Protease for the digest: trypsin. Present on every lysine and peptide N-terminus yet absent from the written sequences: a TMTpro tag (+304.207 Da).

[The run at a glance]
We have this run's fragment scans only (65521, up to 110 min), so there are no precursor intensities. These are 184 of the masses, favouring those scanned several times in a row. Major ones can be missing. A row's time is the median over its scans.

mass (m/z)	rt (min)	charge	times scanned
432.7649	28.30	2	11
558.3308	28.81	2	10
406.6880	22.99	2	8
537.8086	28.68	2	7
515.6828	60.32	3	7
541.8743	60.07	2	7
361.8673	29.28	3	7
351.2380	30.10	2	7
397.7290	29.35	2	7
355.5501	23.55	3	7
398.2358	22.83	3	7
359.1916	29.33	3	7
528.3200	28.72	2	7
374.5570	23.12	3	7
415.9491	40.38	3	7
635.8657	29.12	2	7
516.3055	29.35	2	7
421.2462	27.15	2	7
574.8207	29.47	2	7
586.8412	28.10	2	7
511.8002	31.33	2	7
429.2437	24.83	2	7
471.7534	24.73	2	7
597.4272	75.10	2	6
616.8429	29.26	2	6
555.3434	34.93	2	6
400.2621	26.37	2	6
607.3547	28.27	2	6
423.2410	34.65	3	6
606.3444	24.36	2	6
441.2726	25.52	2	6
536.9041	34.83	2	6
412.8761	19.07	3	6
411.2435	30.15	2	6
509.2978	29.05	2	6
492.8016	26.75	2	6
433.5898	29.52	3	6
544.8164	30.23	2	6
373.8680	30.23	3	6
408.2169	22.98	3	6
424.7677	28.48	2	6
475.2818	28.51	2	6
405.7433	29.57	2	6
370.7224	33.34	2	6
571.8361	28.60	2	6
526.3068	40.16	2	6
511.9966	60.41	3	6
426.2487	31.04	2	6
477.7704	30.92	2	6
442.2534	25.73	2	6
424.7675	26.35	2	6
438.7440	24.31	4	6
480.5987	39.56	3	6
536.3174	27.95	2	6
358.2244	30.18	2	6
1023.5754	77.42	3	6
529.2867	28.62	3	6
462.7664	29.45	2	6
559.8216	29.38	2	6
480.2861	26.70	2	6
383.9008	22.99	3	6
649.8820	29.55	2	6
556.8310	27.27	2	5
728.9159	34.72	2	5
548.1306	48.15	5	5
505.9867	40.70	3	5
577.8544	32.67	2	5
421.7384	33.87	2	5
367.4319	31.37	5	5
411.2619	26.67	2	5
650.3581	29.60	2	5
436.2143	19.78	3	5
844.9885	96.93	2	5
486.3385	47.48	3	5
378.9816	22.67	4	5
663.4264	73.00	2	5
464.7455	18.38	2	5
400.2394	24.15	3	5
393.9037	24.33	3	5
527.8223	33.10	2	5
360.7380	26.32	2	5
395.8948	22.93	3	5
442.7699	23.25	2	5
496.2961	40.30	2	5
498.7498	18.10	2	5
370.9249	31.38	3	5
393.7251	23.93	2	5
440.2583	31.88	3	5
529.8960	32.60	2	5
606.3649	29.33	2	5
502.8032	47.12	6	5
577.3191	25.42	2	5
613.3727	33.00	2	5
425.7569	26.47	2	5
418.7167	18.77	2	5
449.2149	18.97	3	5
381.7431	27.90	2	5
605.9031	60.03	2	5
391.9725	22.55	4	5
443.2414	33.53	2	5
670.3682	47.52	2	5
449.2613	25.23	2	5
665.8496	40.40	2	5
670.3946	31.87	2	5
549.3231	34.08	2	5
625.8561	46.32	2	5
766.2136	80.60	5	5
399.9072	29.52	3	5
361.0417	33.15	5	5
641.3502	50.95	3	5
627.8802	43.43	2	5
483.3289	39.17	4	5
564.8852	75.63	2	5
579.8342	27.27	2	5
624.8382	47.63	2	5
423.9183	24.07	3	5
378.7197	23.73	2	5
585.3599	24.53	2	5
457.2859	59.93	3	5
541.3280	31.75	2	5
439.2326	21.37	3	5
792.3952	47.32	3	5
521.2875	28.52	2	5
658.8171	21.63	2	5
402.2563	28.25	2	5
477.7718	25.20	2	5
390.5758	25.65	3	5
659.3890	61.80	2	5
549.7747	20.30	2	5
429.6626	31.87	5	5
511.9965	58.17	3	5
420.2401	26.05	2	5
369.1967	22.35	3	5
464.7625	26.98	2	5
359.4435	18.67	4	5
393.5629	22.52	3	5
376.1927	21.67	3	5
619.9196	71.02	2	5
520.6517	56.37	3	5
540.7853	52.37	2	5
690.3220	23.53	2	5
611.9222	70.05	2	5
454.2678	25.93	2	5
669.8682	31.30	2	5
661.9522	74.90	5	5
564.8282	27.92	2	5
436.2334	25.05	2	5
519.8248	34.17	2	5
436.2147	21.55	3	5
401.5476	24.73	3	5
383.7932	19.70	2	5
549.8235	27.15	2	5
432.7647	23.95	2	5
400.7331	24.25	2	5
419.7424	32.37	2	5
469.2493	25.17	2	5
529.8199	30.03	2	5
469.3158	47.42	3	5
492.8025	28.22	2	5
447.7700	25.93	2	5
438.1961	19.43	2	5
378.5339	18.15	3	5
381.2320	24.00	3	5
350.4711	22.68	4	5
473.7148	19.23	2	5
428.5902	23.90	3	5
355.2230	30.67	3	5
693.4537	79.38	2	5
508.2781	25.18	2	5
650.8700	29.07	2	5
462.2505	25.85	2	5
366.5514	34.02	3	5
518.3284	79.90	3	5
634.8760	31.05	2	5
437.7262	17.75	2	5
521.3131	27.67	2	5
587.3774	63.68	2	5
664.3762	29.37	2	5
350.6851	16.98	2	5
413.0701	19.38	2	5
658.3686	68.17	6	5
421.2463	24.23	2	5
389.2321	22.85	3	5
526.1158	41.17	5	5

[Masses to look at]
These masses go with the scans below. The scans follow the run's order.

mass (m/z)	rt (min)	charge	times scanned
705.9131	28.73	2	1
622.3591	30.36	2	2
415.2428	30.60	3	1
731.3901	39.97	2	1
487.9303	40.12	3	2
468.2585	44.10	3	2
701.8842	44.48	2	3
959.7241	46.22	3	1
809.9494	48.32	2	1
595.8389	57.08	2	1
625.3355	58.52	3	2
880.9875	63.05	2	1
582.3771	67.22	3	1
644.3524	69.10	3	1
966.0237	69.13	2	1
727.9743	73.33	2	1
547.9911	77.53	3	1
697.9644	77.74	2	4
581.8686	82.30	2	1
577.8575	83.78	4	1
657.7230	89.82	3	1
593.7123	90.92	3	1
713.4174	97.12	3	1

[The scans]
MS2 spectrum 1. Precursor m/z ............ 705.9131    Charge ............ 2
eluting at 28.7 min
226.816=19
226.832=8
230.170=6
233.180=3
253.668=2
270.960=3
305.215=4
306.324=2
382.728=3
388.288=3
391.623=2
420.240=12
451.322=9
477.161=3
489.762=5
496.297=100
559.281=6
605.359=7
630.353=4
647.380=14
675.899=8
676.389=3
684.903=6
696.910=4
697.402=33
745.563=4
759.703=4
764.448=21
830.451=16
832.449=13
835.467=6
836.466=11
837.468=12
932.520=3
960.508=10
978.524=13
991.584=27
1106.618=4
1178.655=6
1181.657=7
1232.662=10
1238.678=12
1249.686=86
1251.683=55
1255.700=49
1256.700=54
Assignments: -
Sequences that fit: not identified

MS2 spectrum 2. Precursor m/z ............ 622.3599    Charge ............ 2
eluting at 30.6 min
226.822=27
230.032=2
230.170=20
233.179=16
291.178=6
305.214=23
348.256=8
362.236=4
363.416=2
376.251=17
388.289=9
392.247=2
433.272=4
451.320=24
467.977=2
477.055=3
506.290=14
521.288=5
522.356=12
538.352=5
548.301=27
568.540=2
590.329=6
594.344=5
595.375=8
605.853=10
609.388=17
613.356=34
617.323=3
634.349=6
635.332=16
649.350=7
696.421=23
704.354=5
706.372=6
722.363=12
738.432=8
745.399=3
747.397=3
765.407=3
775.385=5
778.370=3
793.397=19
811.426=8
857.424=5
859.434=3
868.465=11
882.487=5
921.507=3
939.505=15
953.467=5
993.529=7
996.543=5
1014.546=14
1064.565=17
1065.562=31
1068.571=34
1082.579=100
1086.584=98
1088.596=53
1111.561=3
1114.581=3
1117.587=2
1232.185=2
Assignments:
tag ion: 305.214
b1: 362.236
b2: 433.272
y1: 451.320
y2: 538.352
b3: 548.301
y3: 595.375
prec-H2O²⁺: 613.356
b4: 649.350
y4: 696.421
b5: 706.372
a6: 765.407
b6-H2O: 775.385
b6: 793.397
y6: 882.487
Sequences that fit: {"GADTGSK": "very high"}

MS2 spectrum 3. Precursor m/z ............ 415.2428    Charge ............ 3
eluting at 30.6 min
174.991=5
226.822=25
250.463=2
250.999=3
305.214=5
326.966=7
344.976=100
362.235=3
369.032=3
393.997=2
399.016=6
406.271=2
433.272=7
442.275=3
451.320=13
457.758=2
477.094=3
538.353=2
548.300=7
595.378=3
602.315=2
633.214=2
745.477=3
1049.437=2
The same neutral mass as scan 2, at another charge and at about the same time. The peaks in common include scan 2's b1, b2, b3, y1, y2 and y3.
Assignments:
tag ion: 305.214
b1: 362.235
b2: 433.272
y1: 451.320
y2: 538.353
b3: 548.300
y3: 595.378
Sequences that fit: {"GADTGSK": "very high"}

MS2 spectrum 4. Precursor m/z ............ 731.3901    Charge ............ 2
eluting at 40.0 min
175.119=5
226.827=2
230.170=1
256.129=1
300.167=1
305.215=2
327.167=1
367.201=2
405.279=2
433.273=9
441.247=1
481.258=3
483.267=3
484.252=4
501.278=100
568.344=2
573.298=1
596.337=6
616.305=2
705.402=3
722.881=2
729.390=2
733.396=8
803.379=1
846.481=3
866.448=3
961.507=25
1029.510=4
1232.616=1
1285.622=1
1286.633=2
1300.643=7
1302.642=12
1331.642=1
Assignments:
y1: 175.119
internal-PSA: 256.129
y3-NH3: 300.167
tag ion: 305.215
internal-PSAA: 327.167
a1: 405.279
b1: 433.273
b5²⁺: 481.258
y5-H2O: 483.267
y5-NH3: 484.252
y5: 501.278
a2: 568.344
b7²⁺: 573.298
b2: 596.337
y6: 616.305
a3: 705.402
prec-NH3²⁺: 722.881
y7: 729.390
b3: 733.396
b4: 846.481
y8: 866.448
b5: 961.507
y9: 1029.510
Sequences that fit: {"QYHIDPSAAR": "very high"}

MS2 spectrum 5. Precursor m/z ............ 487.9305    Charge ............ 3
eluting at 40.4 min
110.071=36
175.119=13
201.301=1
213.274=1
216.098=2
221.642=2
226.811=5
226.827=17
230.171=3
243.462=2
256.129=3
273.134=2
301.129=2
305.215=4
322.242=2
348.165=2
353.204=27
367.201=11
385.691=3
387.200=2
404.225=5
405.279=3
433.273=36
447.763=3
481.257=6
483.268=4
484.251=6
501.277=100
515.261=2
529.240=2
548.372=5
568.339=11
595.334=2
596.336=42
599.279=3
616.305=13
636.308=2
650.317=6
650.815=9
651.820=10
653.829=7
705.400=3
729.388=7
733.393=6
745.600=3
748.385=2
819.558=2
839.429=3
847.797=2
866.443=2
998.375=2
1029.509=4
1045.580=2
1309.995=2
The same neutral mass as scan 4, in a different charge state and at about the same time. Recurring here: scan 4's b3, b5²⁺, y1, y5, y6, y7, y8 and y9.
Assignments:
immonium H: 110.071
y1: 175.119
internal-PSA: 256.129
internal-YH-CO: 273.134
internal-YH: 301.129
tag ion: 305.215
b3²⁺: 367.201
y4-NH3: 387.200
y4: 404.225
a1: 405.279
b1: 433.273
b5²⁺: 481.257
y5-H2O: 483.268
y5-NH3: 484.251
y5: 501.277
y9²⁺: 515.261
internal-YHID: 529.240
a2: 568.339
b2: 596.336
y6-NH3: 599.279
y6: 616.305
a3: 705.400
y7: 729.388
b3: 733.393
y8: 866.443
y9: 1029.509
Sequences that fit: {"QYHIDPSAAR": "very high"}

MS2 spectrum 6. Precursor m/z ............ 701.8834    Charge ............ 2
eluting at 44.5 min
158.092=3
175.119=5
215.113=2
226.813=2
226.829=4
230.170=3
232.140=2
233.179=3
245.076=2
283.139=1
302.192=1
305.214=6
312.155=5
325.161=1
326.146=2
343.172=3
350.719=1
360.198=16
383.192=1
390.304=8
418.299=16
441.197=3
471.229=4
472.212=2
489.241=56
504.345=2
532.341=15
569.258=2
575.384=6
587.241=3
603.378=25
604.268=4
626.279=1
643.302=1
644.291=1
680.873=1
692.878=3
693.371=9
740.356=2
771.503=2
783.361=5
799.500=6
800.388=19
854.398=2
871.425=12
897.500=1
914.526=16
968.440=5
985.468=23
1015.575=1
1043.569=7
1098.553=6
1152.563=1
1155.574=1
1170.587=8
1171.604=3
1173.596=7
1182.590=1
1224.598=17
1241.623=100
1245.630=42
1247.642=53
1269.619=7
Assignments:
y1-NH3: 158.092
y1: 175.119
y2-NH3: 215.113
y2: 232.140
internal-DE: 245.076
internal-NAP: 283.139
tag ion: 305.214
internal-PVD: 312.155
y3-NH3: 343.172
y3: 360.198
internal-APVD: 383.192
a1: 390.304
b1: 418.299
internal-PVDE: 441.197
y4-H2O: 471.229
y4-NH3: 472.212
y4: 489.241
a2: 504.345
b2: 532.341
internal-PVDEQ: 569.258
a3: 575.384
y5-NH3: 587.241
b3: 603.378
y5: 604.268
internal-PVDEQG: 626.279
prec-H2O²⁺: 692.878
prec-NH3²⁺: 693.371
a5: 771.503
y7-NH3: 783.361
b5: 799.500
y7: 800.388
y8-NH3: 854.398
y8: 871.425
b6-NH3: 897.500
b6: 914.526
y9-NH3: 968.440
y9: 985.468
a7: 1015.575
b7: 1043.569
Sequences that fit: {"LNAPVDEQGR": "very high"}

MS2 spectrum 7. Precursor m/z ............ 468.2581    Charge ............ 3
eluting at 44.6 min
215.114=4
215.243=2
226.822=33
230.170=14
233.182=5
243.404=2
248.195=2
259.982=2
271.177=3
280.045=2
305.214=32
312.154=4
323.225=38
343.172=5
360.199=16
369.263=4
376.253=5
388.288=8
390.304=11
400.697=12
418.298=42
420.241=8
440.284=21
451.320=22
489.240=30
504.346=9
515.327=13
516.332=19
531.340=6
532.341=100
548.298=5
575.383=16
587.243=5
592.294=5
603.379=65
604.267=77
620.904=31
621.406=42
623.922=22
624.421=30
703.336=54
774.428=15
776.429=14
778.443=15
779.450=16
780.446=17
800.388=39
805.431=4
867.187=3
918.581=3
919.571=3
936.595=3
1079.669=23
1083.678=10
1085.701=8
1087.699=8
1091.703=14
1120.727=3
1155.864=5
Same neutral mass as scan 6, in a different charge state and at about the same time. Recurring here: scan 6's b1, b2, b3, y3, y4, y5 and y7.
Assignments:
y2-NH3: 215.114
tag ion: 305.214
internal-PVD: 312.154
y3-NH3: 343.172
y3: 360.199
a1: 390.304
y7²⁺: 400.697
b1: 418.298
y4: 489.240
a2: 504.346
b2: 532.341
a3: 575.383
y5-NH3: 587.243
b3: 603.379
y5: 604.267
y6: 703.336
y7: 800.388
Sequences that fit: {"LNAPVDEQGR": "very high"}

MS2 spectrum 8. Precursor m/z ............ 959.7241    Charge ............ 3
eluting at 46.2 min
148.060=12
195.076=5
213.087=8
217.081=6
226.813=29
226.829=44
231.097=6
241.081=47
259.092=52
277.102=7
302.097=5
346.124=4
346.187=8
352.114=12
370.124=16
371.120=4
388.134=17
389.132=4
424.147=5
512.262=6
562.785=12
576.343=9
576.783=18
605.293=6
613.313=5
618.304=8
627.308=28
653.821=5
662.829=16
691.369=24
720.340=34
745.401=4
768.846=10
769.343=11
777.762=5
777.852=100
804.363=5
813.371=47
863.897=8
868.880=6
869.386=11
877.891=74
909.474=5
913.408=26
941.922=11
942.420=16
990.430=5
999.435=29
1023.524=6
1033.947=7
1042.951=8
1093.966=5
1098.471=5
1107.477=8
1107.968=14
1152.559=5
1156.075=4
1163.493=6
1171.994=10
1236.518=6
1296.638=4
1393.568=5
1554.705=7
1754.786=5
Assignments:
y1: 148.060
internal-ET-H2O: 213.087
internal-SE: 217.081
internal-ET: 231.097
y2-H2O: 259.092
y2: 277.102
internal-ADD: 302.097
internal-SEE: 346.124
b3²⁺: 346.187
y3-H2O: 388.134
internal-GDSE: 389.132
b6²⁺: 512.262
b2: 576.343
b7²⁺: 576.783
b8-H2O²⁺: 618.304
b8²⁺: 627.308
b9-H2O²⁺: 653.821
b9²⁺: 662.829
b3: 691.369
b10²⁺: 720.340
b11-H2O²⁺: 768.846
b11-NH3²⁺: 769.343
b11²⁺: 777.852
b12-H2O²⁺: 804.363
b12²⁺: 813.371
b13-H2O²⁺: 868.880
b13-NH3²⁺: 869.386
b13²⁺: 877.891
b5: 909.474
b14²⁺: 913.408
b15²⁺: 941.922
b15²⁺ M+1: 942.420
b16-H2O²⁺: 990.430
b16²⁺: 999.435
b6: 1023.524
b17-H2O²⁺: 1033.947
b17²⁺: 1042.951
b18-H2O²⁺: 1098.471
b18²⁺: 1107.477
b7: 1152.559
b19²⁺: 1171.994
b20²⁺: 1236.518
b11: 1554.705
b13: 1754.786
Sequences that fit: {"RDDFANETADDAEAGDSEEEEEE": "very high"}

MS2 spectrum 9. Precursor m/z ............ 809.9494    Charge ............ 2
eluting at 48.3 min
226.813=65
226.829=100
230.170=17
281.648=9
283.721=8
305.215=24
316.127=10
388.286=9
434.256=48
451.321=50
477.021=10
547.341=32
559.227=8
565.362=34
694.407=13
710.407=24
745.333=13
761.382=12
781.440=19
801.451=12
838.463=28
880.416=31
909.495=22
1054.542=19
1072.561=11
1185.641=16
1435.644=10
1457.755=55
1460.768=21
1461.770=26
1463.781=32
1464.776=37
Assignments:
tag ion: 305.215
b1: 434.256
y1: 451.321
b2: 547.341
y3: 565.362
y4: 694.407
b3: 710.407
y5: 781.440
b4: 838.463
y6: 909.495
b6: 1054.542
y7: 1072.561
y8: 1185.641
Sequences that fit: {"ELYQSEGGK": "very high"}

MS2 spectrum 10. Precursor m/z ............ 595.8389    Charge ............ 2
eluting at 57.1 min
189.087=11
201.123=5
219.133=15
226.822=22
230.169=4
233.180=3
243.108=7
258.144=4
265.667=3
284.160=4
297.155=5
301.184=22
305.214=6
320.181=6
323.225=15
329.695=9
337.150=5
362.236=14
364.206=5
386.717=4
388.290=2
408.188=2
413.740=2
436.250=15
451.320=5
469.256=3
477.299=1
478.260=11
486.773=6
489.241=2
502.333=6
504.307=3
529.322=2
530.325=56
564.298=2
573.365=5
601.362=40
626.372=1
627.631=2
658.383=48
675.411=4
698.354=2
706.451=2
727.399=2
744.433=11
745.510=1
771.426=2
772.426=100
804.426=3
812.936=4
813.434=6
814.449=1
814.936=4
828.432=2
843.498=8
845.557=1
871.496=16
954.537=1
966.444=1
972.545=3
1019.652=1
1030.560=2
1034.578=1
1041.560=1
Assignments:
internal-TS: 189.087
y2-H2O: 201.123
y2: 219.133
internal-AGN: 243.108
internal-PAAG: 297.155
tag ion: 305.214
y3: 320.181
b1: 362.236
a3: 502.333
b3: 530.325
a4: 573.365
b4: 601.362
b5: 658.383
a6: 744.433
b6: 772.426
a7: 843.498
b7: 871.496
b8-H2O: 954.537
b8: 972.545
b9-H2O: 1041.560
Sequences that fit: {"GPAAGNVTSL": "very high"}

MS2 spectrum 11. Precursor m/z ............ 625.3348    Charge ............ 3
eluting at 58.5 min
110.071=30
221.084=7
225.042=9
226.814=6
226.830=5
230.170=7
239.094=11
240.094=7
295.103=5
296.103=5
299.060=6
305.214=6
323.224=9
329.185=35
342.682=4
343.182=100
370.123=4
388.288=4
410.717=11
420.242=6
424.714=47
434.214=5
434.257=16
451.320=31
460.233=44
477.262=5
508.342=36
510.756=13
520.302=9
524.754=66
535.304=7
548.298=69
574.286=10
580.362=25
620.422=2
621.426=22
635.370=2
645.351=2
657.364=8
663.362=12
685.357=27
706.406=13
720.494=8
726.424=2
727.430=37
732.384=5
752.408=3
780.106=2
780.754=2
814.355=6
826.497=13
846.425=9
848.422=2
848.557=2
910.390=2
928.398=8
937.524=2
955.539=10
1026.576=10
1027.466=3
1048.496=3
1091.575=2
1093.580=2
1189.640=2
Assignments:
immonium H: 110.071
tag ion: 305.214
b4²⁺: 343.182
b1: 420.242
b5²⁺: 424.714
y1: 451.320
b6²⁺: 460.233
b2: 477.262
a3: 520.302
b7²⁺: 524.754
b3: 548.298
b8²⁺: 574.286
y2: 580.362
a4: 657.364
b4: 685.357
y3: 727.430
y4: 826.497
b5: 848.422
y5-H2O: 937.524
y5: 955.539
y6: 1026.576
b7: 1048.496
y7: 1189.640
Sequences that fit: {"DGAHYAEVFEK": "very high"}

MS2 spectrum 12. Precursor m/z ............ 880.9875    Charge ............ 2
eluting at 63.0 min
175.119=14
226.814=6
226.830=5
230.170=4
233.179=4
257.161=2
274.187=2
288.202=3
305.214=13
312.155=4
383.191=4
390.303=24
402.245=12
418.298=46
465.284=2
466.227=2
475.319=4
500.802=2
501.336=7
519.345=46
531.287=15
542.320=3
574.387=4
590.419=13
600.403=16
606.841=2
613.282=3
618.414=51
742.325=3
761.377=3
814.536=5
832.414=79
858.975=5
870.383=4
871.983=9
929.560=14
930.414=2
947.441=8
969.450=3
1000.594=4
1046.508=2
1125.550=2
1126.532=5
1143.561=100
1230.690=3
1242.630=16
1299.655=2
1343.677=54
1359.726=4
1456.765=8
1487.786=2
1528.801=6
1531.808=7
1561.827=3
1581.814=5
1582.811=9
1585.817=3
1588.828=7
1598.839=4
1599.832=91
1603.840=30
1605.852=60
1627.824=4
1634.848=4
Assignments:
y1: 175.119
y2-NH3: 257.161
y2: 274.187
tag ion: 305.214
internal-PVD: 312.155
internal-PVDA: 383.191
a1: 390.303
y3: 402.245
b1: 418.298
b2-H2O: 501.336
b2: 519.345
y4: 531.287
a3: 590.419
b3-H2O: 600.403
internal-PVDATE: 613.282
b3: 618.414
y6: 761.377
b5: 814.536
y7: 832.414
prec-H2O²⁺: 871.983
b6: 929.560
y8-NH3: 930.414
y8: 947.441
b7: 1000.594
y9: 1046.508
y10-H2O: 1125.550
y10-NH3: 1126.532
y10: 1143.561
b9: 1230.690
y11: 1242.630
y12: 1343.677
b10: 1359.726
b11: 1487.786
Sequences that fit: {"ITVPVDATEEQVR": "very high"}

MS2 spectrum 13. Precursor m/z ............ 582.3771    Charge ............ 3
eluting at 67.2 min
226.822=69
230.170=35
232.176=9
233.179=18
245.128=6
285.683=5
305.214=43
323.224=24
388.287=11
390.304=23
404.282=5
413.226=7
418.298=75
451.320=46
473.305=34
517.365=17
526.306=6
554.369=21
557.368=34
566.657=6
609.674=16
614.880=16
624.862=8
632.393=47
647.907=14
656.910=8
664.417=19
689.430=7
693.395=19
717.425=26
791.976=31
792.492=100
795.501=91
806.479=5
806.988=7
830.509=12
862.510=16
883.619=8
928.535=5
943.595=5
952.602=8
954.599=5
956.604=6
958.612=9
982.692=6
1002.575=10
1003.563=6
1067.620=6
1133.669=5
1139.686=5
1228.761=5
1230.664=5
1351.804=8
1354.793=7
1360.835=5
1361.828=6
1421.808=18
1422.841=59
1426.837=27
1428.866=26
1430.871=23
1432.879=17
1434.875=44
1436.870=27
Assignments:
tag ion: 305.214
a1: 390.304
b1: 418.298
y1: 451.320
b2: 517.365
y4²⁺: 557.368
y5²⁺: 614.880
b3: 632.393
b6²⁺: 647.907
y6²⁺: 664.417
b5: 862.510
y2: 883.619
y3: 982.692
y5: 1228.761
Sequences that fit: {"LVDMVKK": "very high"}

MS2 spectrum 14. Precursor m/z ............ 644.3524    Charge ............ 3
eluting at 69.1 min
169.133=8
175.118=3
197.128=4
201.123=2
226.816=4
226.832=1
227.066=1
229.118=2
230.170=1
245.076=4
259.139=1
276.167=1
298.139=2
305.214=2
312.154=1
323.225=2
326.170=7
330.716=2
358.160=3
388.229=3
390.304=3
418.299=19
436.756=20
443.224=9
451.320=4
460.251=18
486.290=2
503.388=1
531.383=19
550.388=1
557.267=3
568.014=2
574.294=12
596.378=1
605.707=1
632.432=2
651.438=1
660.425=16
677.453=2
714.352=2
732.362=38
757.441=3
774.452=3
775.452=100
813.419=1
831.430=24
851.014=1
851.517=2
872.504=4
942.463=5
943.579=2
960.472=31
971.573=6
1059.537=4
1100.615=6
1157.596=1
Assignments:
internal-PV-CO: 169.133
y1: 175.118
internal-PV: 197.128
internal-VE-CO: 201.123
internal-ED-H2O: 227.066
internal-VE: 229.118
internal-ED: 245.076
y2-NH3: 259.139
y2: 276.167
tag ion: 305.214
internal-DPV: 312.154
internal-PVE: 326.170
internal-LED: 358.160
a1: 390.304
b1: 418.299
y4-NH3: 443.224
y4: 460.251
a2: 503.388
b2: 531.383
y5-NH3: 557.267
y5: 574.294
a3: 632.432
b3: 660.425
y7-H2O: 714.352
y7: 732.362
b4-H2O: 757.441
b4: 775.452
y8-H2O: 813.419
y8: 831.430
b5: 872.504
y9-H2O: 942.463
a6: 943.579
y9: 960.472
b6: 971.573
y10: 1059.537
b7: 1100.615
Sequences that fit: {"LLEDPVEVSANPSTR": "very high"}

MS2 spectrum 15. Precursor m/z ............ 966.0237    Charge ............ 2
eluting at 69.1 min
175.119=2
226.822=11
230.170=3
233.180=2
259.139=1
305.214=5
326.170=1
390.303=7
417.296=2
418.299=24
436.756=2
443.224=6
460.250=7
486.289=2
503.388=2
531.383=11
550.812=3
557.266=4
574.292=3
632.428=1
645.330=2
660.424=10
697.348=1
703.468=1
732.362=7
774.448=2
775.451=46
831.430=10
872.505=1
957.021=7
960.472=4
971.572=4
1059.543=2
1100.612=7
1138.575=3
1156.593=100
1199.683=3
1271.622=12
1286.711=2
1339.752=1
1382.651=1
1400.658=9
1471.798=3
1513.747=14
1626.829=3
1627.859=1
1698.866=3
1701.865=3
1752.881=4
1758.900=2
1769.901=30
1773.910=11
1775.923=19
The same neutral mass as scan 14, at another charge and at about the same time. The peaks in common include that scan's b7, y1, y4, y5, y7, y8, y9 and y10.
Assignments:
y1: 175.119
y2-NH3: 259.139
tag ion: 305.214
internal-PVE: 326.170
a1: 390.303
b1: 418.299
y4-NH3: 443.224
y4: 460.250
a2: 503.388
b2: 531.383
y5-NH3: 557.266
y5: 574.292
a3: 632.428
y6: 645.330
b3: 660.424
y7: 732.362
b4: 775.451
y8: 831.430
b5: 872.505
prec-H2O²⁺: 957.021
y9: 960.472
b6: 971.572
y10: 1059.543
b7: 1100.612
y11-H2O: 1138.575
y11: 1156.593
b8: 1199.683
y12: 1271.622
b9: 1286.711
b10-H2O: 1339.752
y13-H2O: 1382.651
y13: 1400.658
b11: 1471.798
y14: 1513.747
Sequences that fit: {"LLEDPVEVSANPSTR": "very high"}

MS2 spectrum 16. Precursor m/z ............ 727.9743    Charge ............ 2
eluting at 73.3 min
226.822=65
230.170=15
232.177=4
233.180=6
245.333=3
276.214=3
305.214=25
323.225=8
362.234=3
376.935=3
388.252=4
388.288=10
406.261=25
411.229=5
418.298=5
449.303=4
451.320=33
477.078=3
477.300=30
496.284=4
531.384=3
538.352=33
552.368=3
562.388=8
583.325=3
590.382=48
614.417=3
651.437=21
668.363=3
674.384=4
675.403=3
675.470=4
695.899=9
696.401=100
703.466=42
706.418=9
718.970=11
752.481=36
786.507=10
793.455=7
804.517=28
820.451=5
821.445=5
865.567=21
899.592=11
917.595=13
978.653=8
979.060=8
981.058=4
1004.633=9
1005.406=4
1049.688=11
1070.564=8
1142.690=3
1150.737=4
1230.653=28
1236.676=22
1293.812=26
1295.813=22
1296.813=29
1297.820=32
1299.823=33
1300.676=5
Assignments:
tag ion: 305.214
b1: 406.261
a2: 449.303
y1: 451.320
b2: 477.300
y2: 538.352
a3: 562.388
b3: 590.382
y3: 651.437
a4: 675.470
b4: 703.466
prec-H2O²⁺: 718.970
y4: 752.481
b5-H2O: 786.507
b5: 804.517
y5: 865.567
b6-H2O: 899.592
b6: 917.595
y6: 978.653
b7: 1004.633
y7: 1049.688
Sequences that fit: {"TALLTLSK": "very high"}

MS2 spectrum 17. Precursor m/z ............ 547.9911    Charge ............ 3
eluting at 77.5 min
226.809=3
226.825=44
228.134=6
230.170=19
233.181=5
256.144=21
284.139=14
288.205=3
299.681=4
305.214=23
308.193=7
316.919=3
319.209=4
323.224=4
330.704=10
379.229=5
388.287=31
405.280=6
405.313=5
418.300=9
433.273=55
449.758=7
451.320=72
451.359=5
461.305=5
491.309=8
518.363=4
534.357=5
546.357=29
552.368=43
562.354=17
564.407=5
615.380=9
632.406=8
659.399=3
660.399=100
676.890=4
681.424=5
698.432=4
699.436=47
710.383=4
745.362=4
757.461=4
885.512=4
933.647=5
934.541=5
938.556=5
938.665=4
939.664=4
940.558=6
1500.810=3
Assignments:
internal-LN: 228.134
internal-PW-CO: 256.144
internal-PW: 284.139
tag ion: 305.214
a1: 405.280
b1: 433.273
y1: 451.320
a2: 518.363
y2-H2O: 534.357
b2: 546.357
y2: 552.368
a3: 632.406
b3: 660.399
y3-H2O: 681.424
y3: 699.436
y4: 885.512
Sequences that fit: {"QLNPWFTK": "very high"}

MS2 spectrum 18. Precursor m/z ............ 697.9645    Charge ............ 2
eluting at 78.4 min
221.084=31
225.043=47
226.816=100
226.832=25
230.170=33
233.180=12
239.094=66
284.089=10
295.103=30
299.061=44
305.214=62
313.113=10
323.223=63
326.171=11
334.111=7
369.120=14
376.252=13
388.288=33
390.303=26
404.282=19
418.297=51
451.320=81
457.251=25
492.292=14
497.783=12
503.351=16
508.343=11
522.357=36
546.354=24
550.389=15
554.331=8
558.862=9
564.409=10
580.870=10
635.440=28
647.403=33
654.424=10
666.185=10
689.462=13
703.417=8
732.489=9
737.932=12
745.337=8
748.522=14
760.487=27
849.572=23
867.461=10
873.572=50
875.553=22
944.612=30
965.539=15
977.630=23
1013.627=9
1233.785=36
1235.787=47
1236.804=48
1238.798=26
Assignments:
tag ion: 305.214
a1: 390.303
b1: 418.297
y1: 451.320
y2: 522.357
b2: 546.354
y3: 635.440
b3: 647.403
a4: 732.489
y4: 748.522
b4: 760.487
y5: 849.572
b5: 873.572
b6: 944.612
y6: 977.630
Sequences that fit: {"LQTLLAK": "moderate", "IQTILAK": "very low"}

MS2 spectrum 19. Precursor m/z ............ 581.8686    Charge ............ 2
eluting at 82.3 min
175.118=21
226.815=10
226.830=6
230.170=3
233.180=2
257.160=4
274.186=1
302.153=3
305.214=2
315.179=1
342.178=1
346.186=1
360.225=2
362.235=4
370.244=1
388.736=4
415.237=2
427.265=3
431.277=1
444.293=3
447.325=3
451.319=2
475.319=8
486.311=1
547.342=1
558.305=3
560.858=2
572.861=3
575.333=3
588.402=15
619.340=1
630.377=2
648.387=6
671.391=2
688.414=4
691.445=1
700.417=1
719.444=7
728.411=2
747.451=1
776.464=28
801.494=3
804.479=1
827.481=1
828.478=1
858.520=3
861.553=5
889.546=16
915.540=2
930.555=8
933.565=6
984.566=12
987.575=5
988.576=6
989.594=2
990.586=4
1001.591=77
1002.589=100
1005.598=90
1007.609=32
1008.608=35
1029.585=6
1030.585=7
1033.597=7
Assignments:
y1: 175.118
y2-NH3: 257.160
y2: 274.186
internal-LMG: 302.153
tag ion: 305.214
b1: 362.235
y3-NH3: 370.244
internal-ILMG: 415.237
y4-NH3: 427.265
y4: 444.293
a2: 447.325
b2: 475.319
y5-NH3: 558.305
prec-H2O²⁺: 572.861
y5: 575.333
b3: 588.402
y6-NH3: 671.391
y6: 688.414
a4: 691.445
b4: 719.444
b5: 776.464
y7: 801.494
a6: 861.553
b6: 889.546
Sequences that fit: {"GILMGLVR": "very high"}

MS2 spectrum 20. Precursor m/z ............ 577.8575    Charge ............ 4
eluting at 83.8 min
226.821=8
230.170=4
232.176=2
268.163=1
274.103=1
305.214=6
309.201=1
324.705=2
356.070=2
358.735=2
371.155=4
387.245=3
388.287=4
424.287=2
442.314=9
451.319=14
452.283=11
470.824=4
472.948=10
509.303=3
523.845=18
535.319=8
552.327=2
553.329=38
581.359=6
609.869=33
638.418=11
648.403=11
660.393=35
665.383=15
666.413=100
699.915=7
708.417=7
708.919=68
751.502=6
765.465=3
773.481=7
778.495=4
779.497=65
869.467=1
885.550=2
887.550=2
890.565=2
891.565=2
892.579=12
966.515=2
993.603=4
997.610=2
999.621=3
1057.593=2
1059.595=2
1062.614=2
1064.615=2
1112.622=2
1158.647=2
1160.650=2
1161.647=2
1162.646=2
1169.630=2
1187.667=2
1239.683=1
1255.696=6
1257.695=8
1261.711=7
Assignments:
internal-TGD: 274.103
tag ion: 305.214
internal-PTGD: 371.155
a1: 424.287
y2²⁺: 442.314
y1: 451.319
b1: 452.283
y7³⁺: 472.948
y3²⁺: 523.845
b2-H2O: 535.319
b2: 553.329
y4²⁺: 581.359
y5²⁺: 609.869
a3: 638.418
b3-H2O: 648.403
y6²⁺: 660.393
b3: 666.413
y7-H2O²⁺: 699.915
y7²⁺: 708.919
a4: 751.502
y8²⁺: 765.465
b4: 779.497
b5: 892.579
internal-PTGDYK: 966.515
Sequences that fit: {"FTLILPTGDYKK": "very high"}

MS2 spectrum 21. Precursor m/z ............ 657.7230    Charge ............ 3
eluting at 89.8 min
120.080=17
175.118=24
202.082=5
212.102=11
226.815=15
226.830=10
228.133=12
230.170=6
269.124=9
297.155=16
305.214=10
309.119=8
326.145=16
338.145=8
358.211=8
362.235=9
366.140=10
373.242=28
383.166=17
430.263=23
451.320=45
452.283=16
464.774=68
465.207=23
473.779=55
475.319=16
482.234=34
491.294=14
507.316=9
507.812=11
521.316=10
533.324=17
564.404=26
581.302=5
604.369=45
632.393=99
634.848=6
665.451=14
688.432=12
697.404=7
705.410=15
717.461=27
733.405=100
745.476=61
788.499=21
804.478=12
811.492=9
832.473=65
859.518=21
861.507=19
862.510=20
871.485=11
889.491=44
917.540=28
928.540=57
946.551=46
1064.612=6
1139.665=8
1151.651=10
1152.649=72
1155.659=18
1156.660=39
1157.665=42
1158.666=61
Assignments:
immonium F: 120.080
tag ion: 305.214
y1: 451.320
b1: 491.294
y2: 564.404
y3: 665.451
b3: 717.461
b4: 788.499
b5: 917.540
b6: 1064.612
Sequences that fit: {"WILAEFNQTIK": "very high"}

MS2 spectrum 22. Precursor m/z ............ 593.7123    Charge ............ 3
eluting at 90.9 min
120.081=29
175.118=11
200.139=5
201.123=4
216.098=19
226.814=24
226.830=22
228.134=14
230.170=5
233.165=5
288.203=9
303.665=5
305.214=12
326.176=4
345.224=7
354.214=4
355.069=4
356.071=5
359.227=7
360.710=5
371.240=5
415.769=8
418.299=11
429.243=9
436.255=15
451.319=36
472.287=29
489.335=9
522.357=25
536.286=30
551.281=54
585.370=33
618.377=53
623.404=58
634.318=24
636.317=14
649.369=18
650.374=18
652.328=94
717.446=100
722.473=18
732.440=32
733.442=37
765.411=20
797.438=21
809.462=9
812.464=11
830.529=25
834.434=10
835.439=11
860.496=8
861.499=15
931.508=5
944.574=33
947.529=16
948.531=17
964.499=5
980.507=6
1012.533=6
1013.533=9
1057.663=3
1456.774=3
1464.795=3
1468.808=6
Assignments:
tag ion: 305.214
b1: 418.299
y1: 451.319
b2: 489.335
y2: 522.357
b3: 618.377
y3: 623.404
b4: 717.446
y4: 722.473
b5: 830.529
b6: 944.574
b7: 1057.663
Sequences that fit: {"IAEVINLVTAK": "very high"}
Likely co-fragmented peptide: MDTISQFLTM[Oxidation]IR, 3+, precursor 592.65. Ions: y1 175.118, y2 288.203, y4 536.286, b2 551.281, y5 649.369, b3 652.328, b4 765.411, b6 980.507

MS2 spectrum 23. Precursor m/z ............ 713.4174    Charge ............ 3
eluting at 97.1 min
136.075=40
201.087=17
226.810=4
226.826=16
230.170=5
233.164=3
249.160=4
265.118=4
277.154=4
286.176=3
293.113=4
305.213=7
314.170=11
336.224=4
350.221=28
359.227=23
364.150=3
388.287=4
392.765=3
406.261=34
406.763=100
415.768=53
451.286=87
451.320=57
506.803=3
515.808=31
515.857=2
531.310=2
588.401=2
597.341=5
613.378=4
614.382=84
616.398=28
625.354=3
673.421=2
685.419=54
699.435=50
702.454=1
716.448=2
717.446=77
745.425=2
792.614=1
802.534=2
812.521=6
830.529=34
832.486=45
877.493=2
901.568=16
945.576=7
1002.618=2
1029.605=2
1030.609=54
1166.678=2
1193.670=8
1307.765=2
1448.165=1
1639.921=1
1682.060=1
Assignments:
immonium Y: 136.075
internal-AE: 201.087
internal-YL-CO: 249.160
internal-EY-CO: 265.118
internal-YL: 277.154
internal-TLA: 286.176
internal-EY: 293.113
tag ion: 305.213
internal-LAE: 314.170
internal-AEY: 364.150
b1: 406.261
y1: 451.320
a3: 588.401
y2: 614.382
b3: 616.398
internal-PLTLAE: 625.354
y3: 685.419
b4-H2O: 699.435
b4: 717.446
a5: 802.534
b5-H2O: 812.521
b5: 830.529
y4: 832.486
b6: 901.568
y5: 945.576
a7: 1002.618
b7: 1030.609
b8: 1193.670
Sequences that fit: {"TPLTLAEYLFAYK": "very high"}

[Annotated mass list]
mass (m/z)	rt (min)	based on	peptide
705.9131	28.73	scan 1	unknown
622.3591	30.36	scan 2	GADTGSK
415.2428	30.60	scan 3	GADTGSK
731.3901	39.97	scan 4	QYHIDPSAAR
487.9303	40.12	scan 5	QYHIDPSAAR
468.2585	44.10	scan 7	LNAPVDEQGR
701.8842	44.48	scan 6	LNAPVDEQGR
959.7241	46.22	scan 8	RDDFANETADDAEAGDSEEEEEE
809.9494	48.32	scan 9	ELYQSEGGK
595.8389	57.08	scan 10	GPAAGNVTSL
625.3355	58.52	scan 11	DGAHYAEVFEK
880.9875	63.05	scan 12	ITVPVDATEEQVR
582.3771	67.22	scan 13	LVDMVKK
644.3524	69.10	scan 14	LLEDPVEVSANPSTR
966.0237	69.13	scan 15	LLEDPVEVSANPSTR
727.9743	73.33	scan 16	TALLTLSK
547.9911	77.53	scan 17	QLNPWFTK
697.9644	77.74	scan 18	LQTLLAK (I or L uncertain)
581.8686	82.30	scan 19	GILMGLVR
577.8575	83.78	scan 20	FTLILPTGDYKK
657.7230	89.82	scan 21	WILAEFNQTIK
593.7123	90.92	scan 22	IAEVINLVTAK
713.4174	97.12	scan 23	TPLTLAEYLFAYK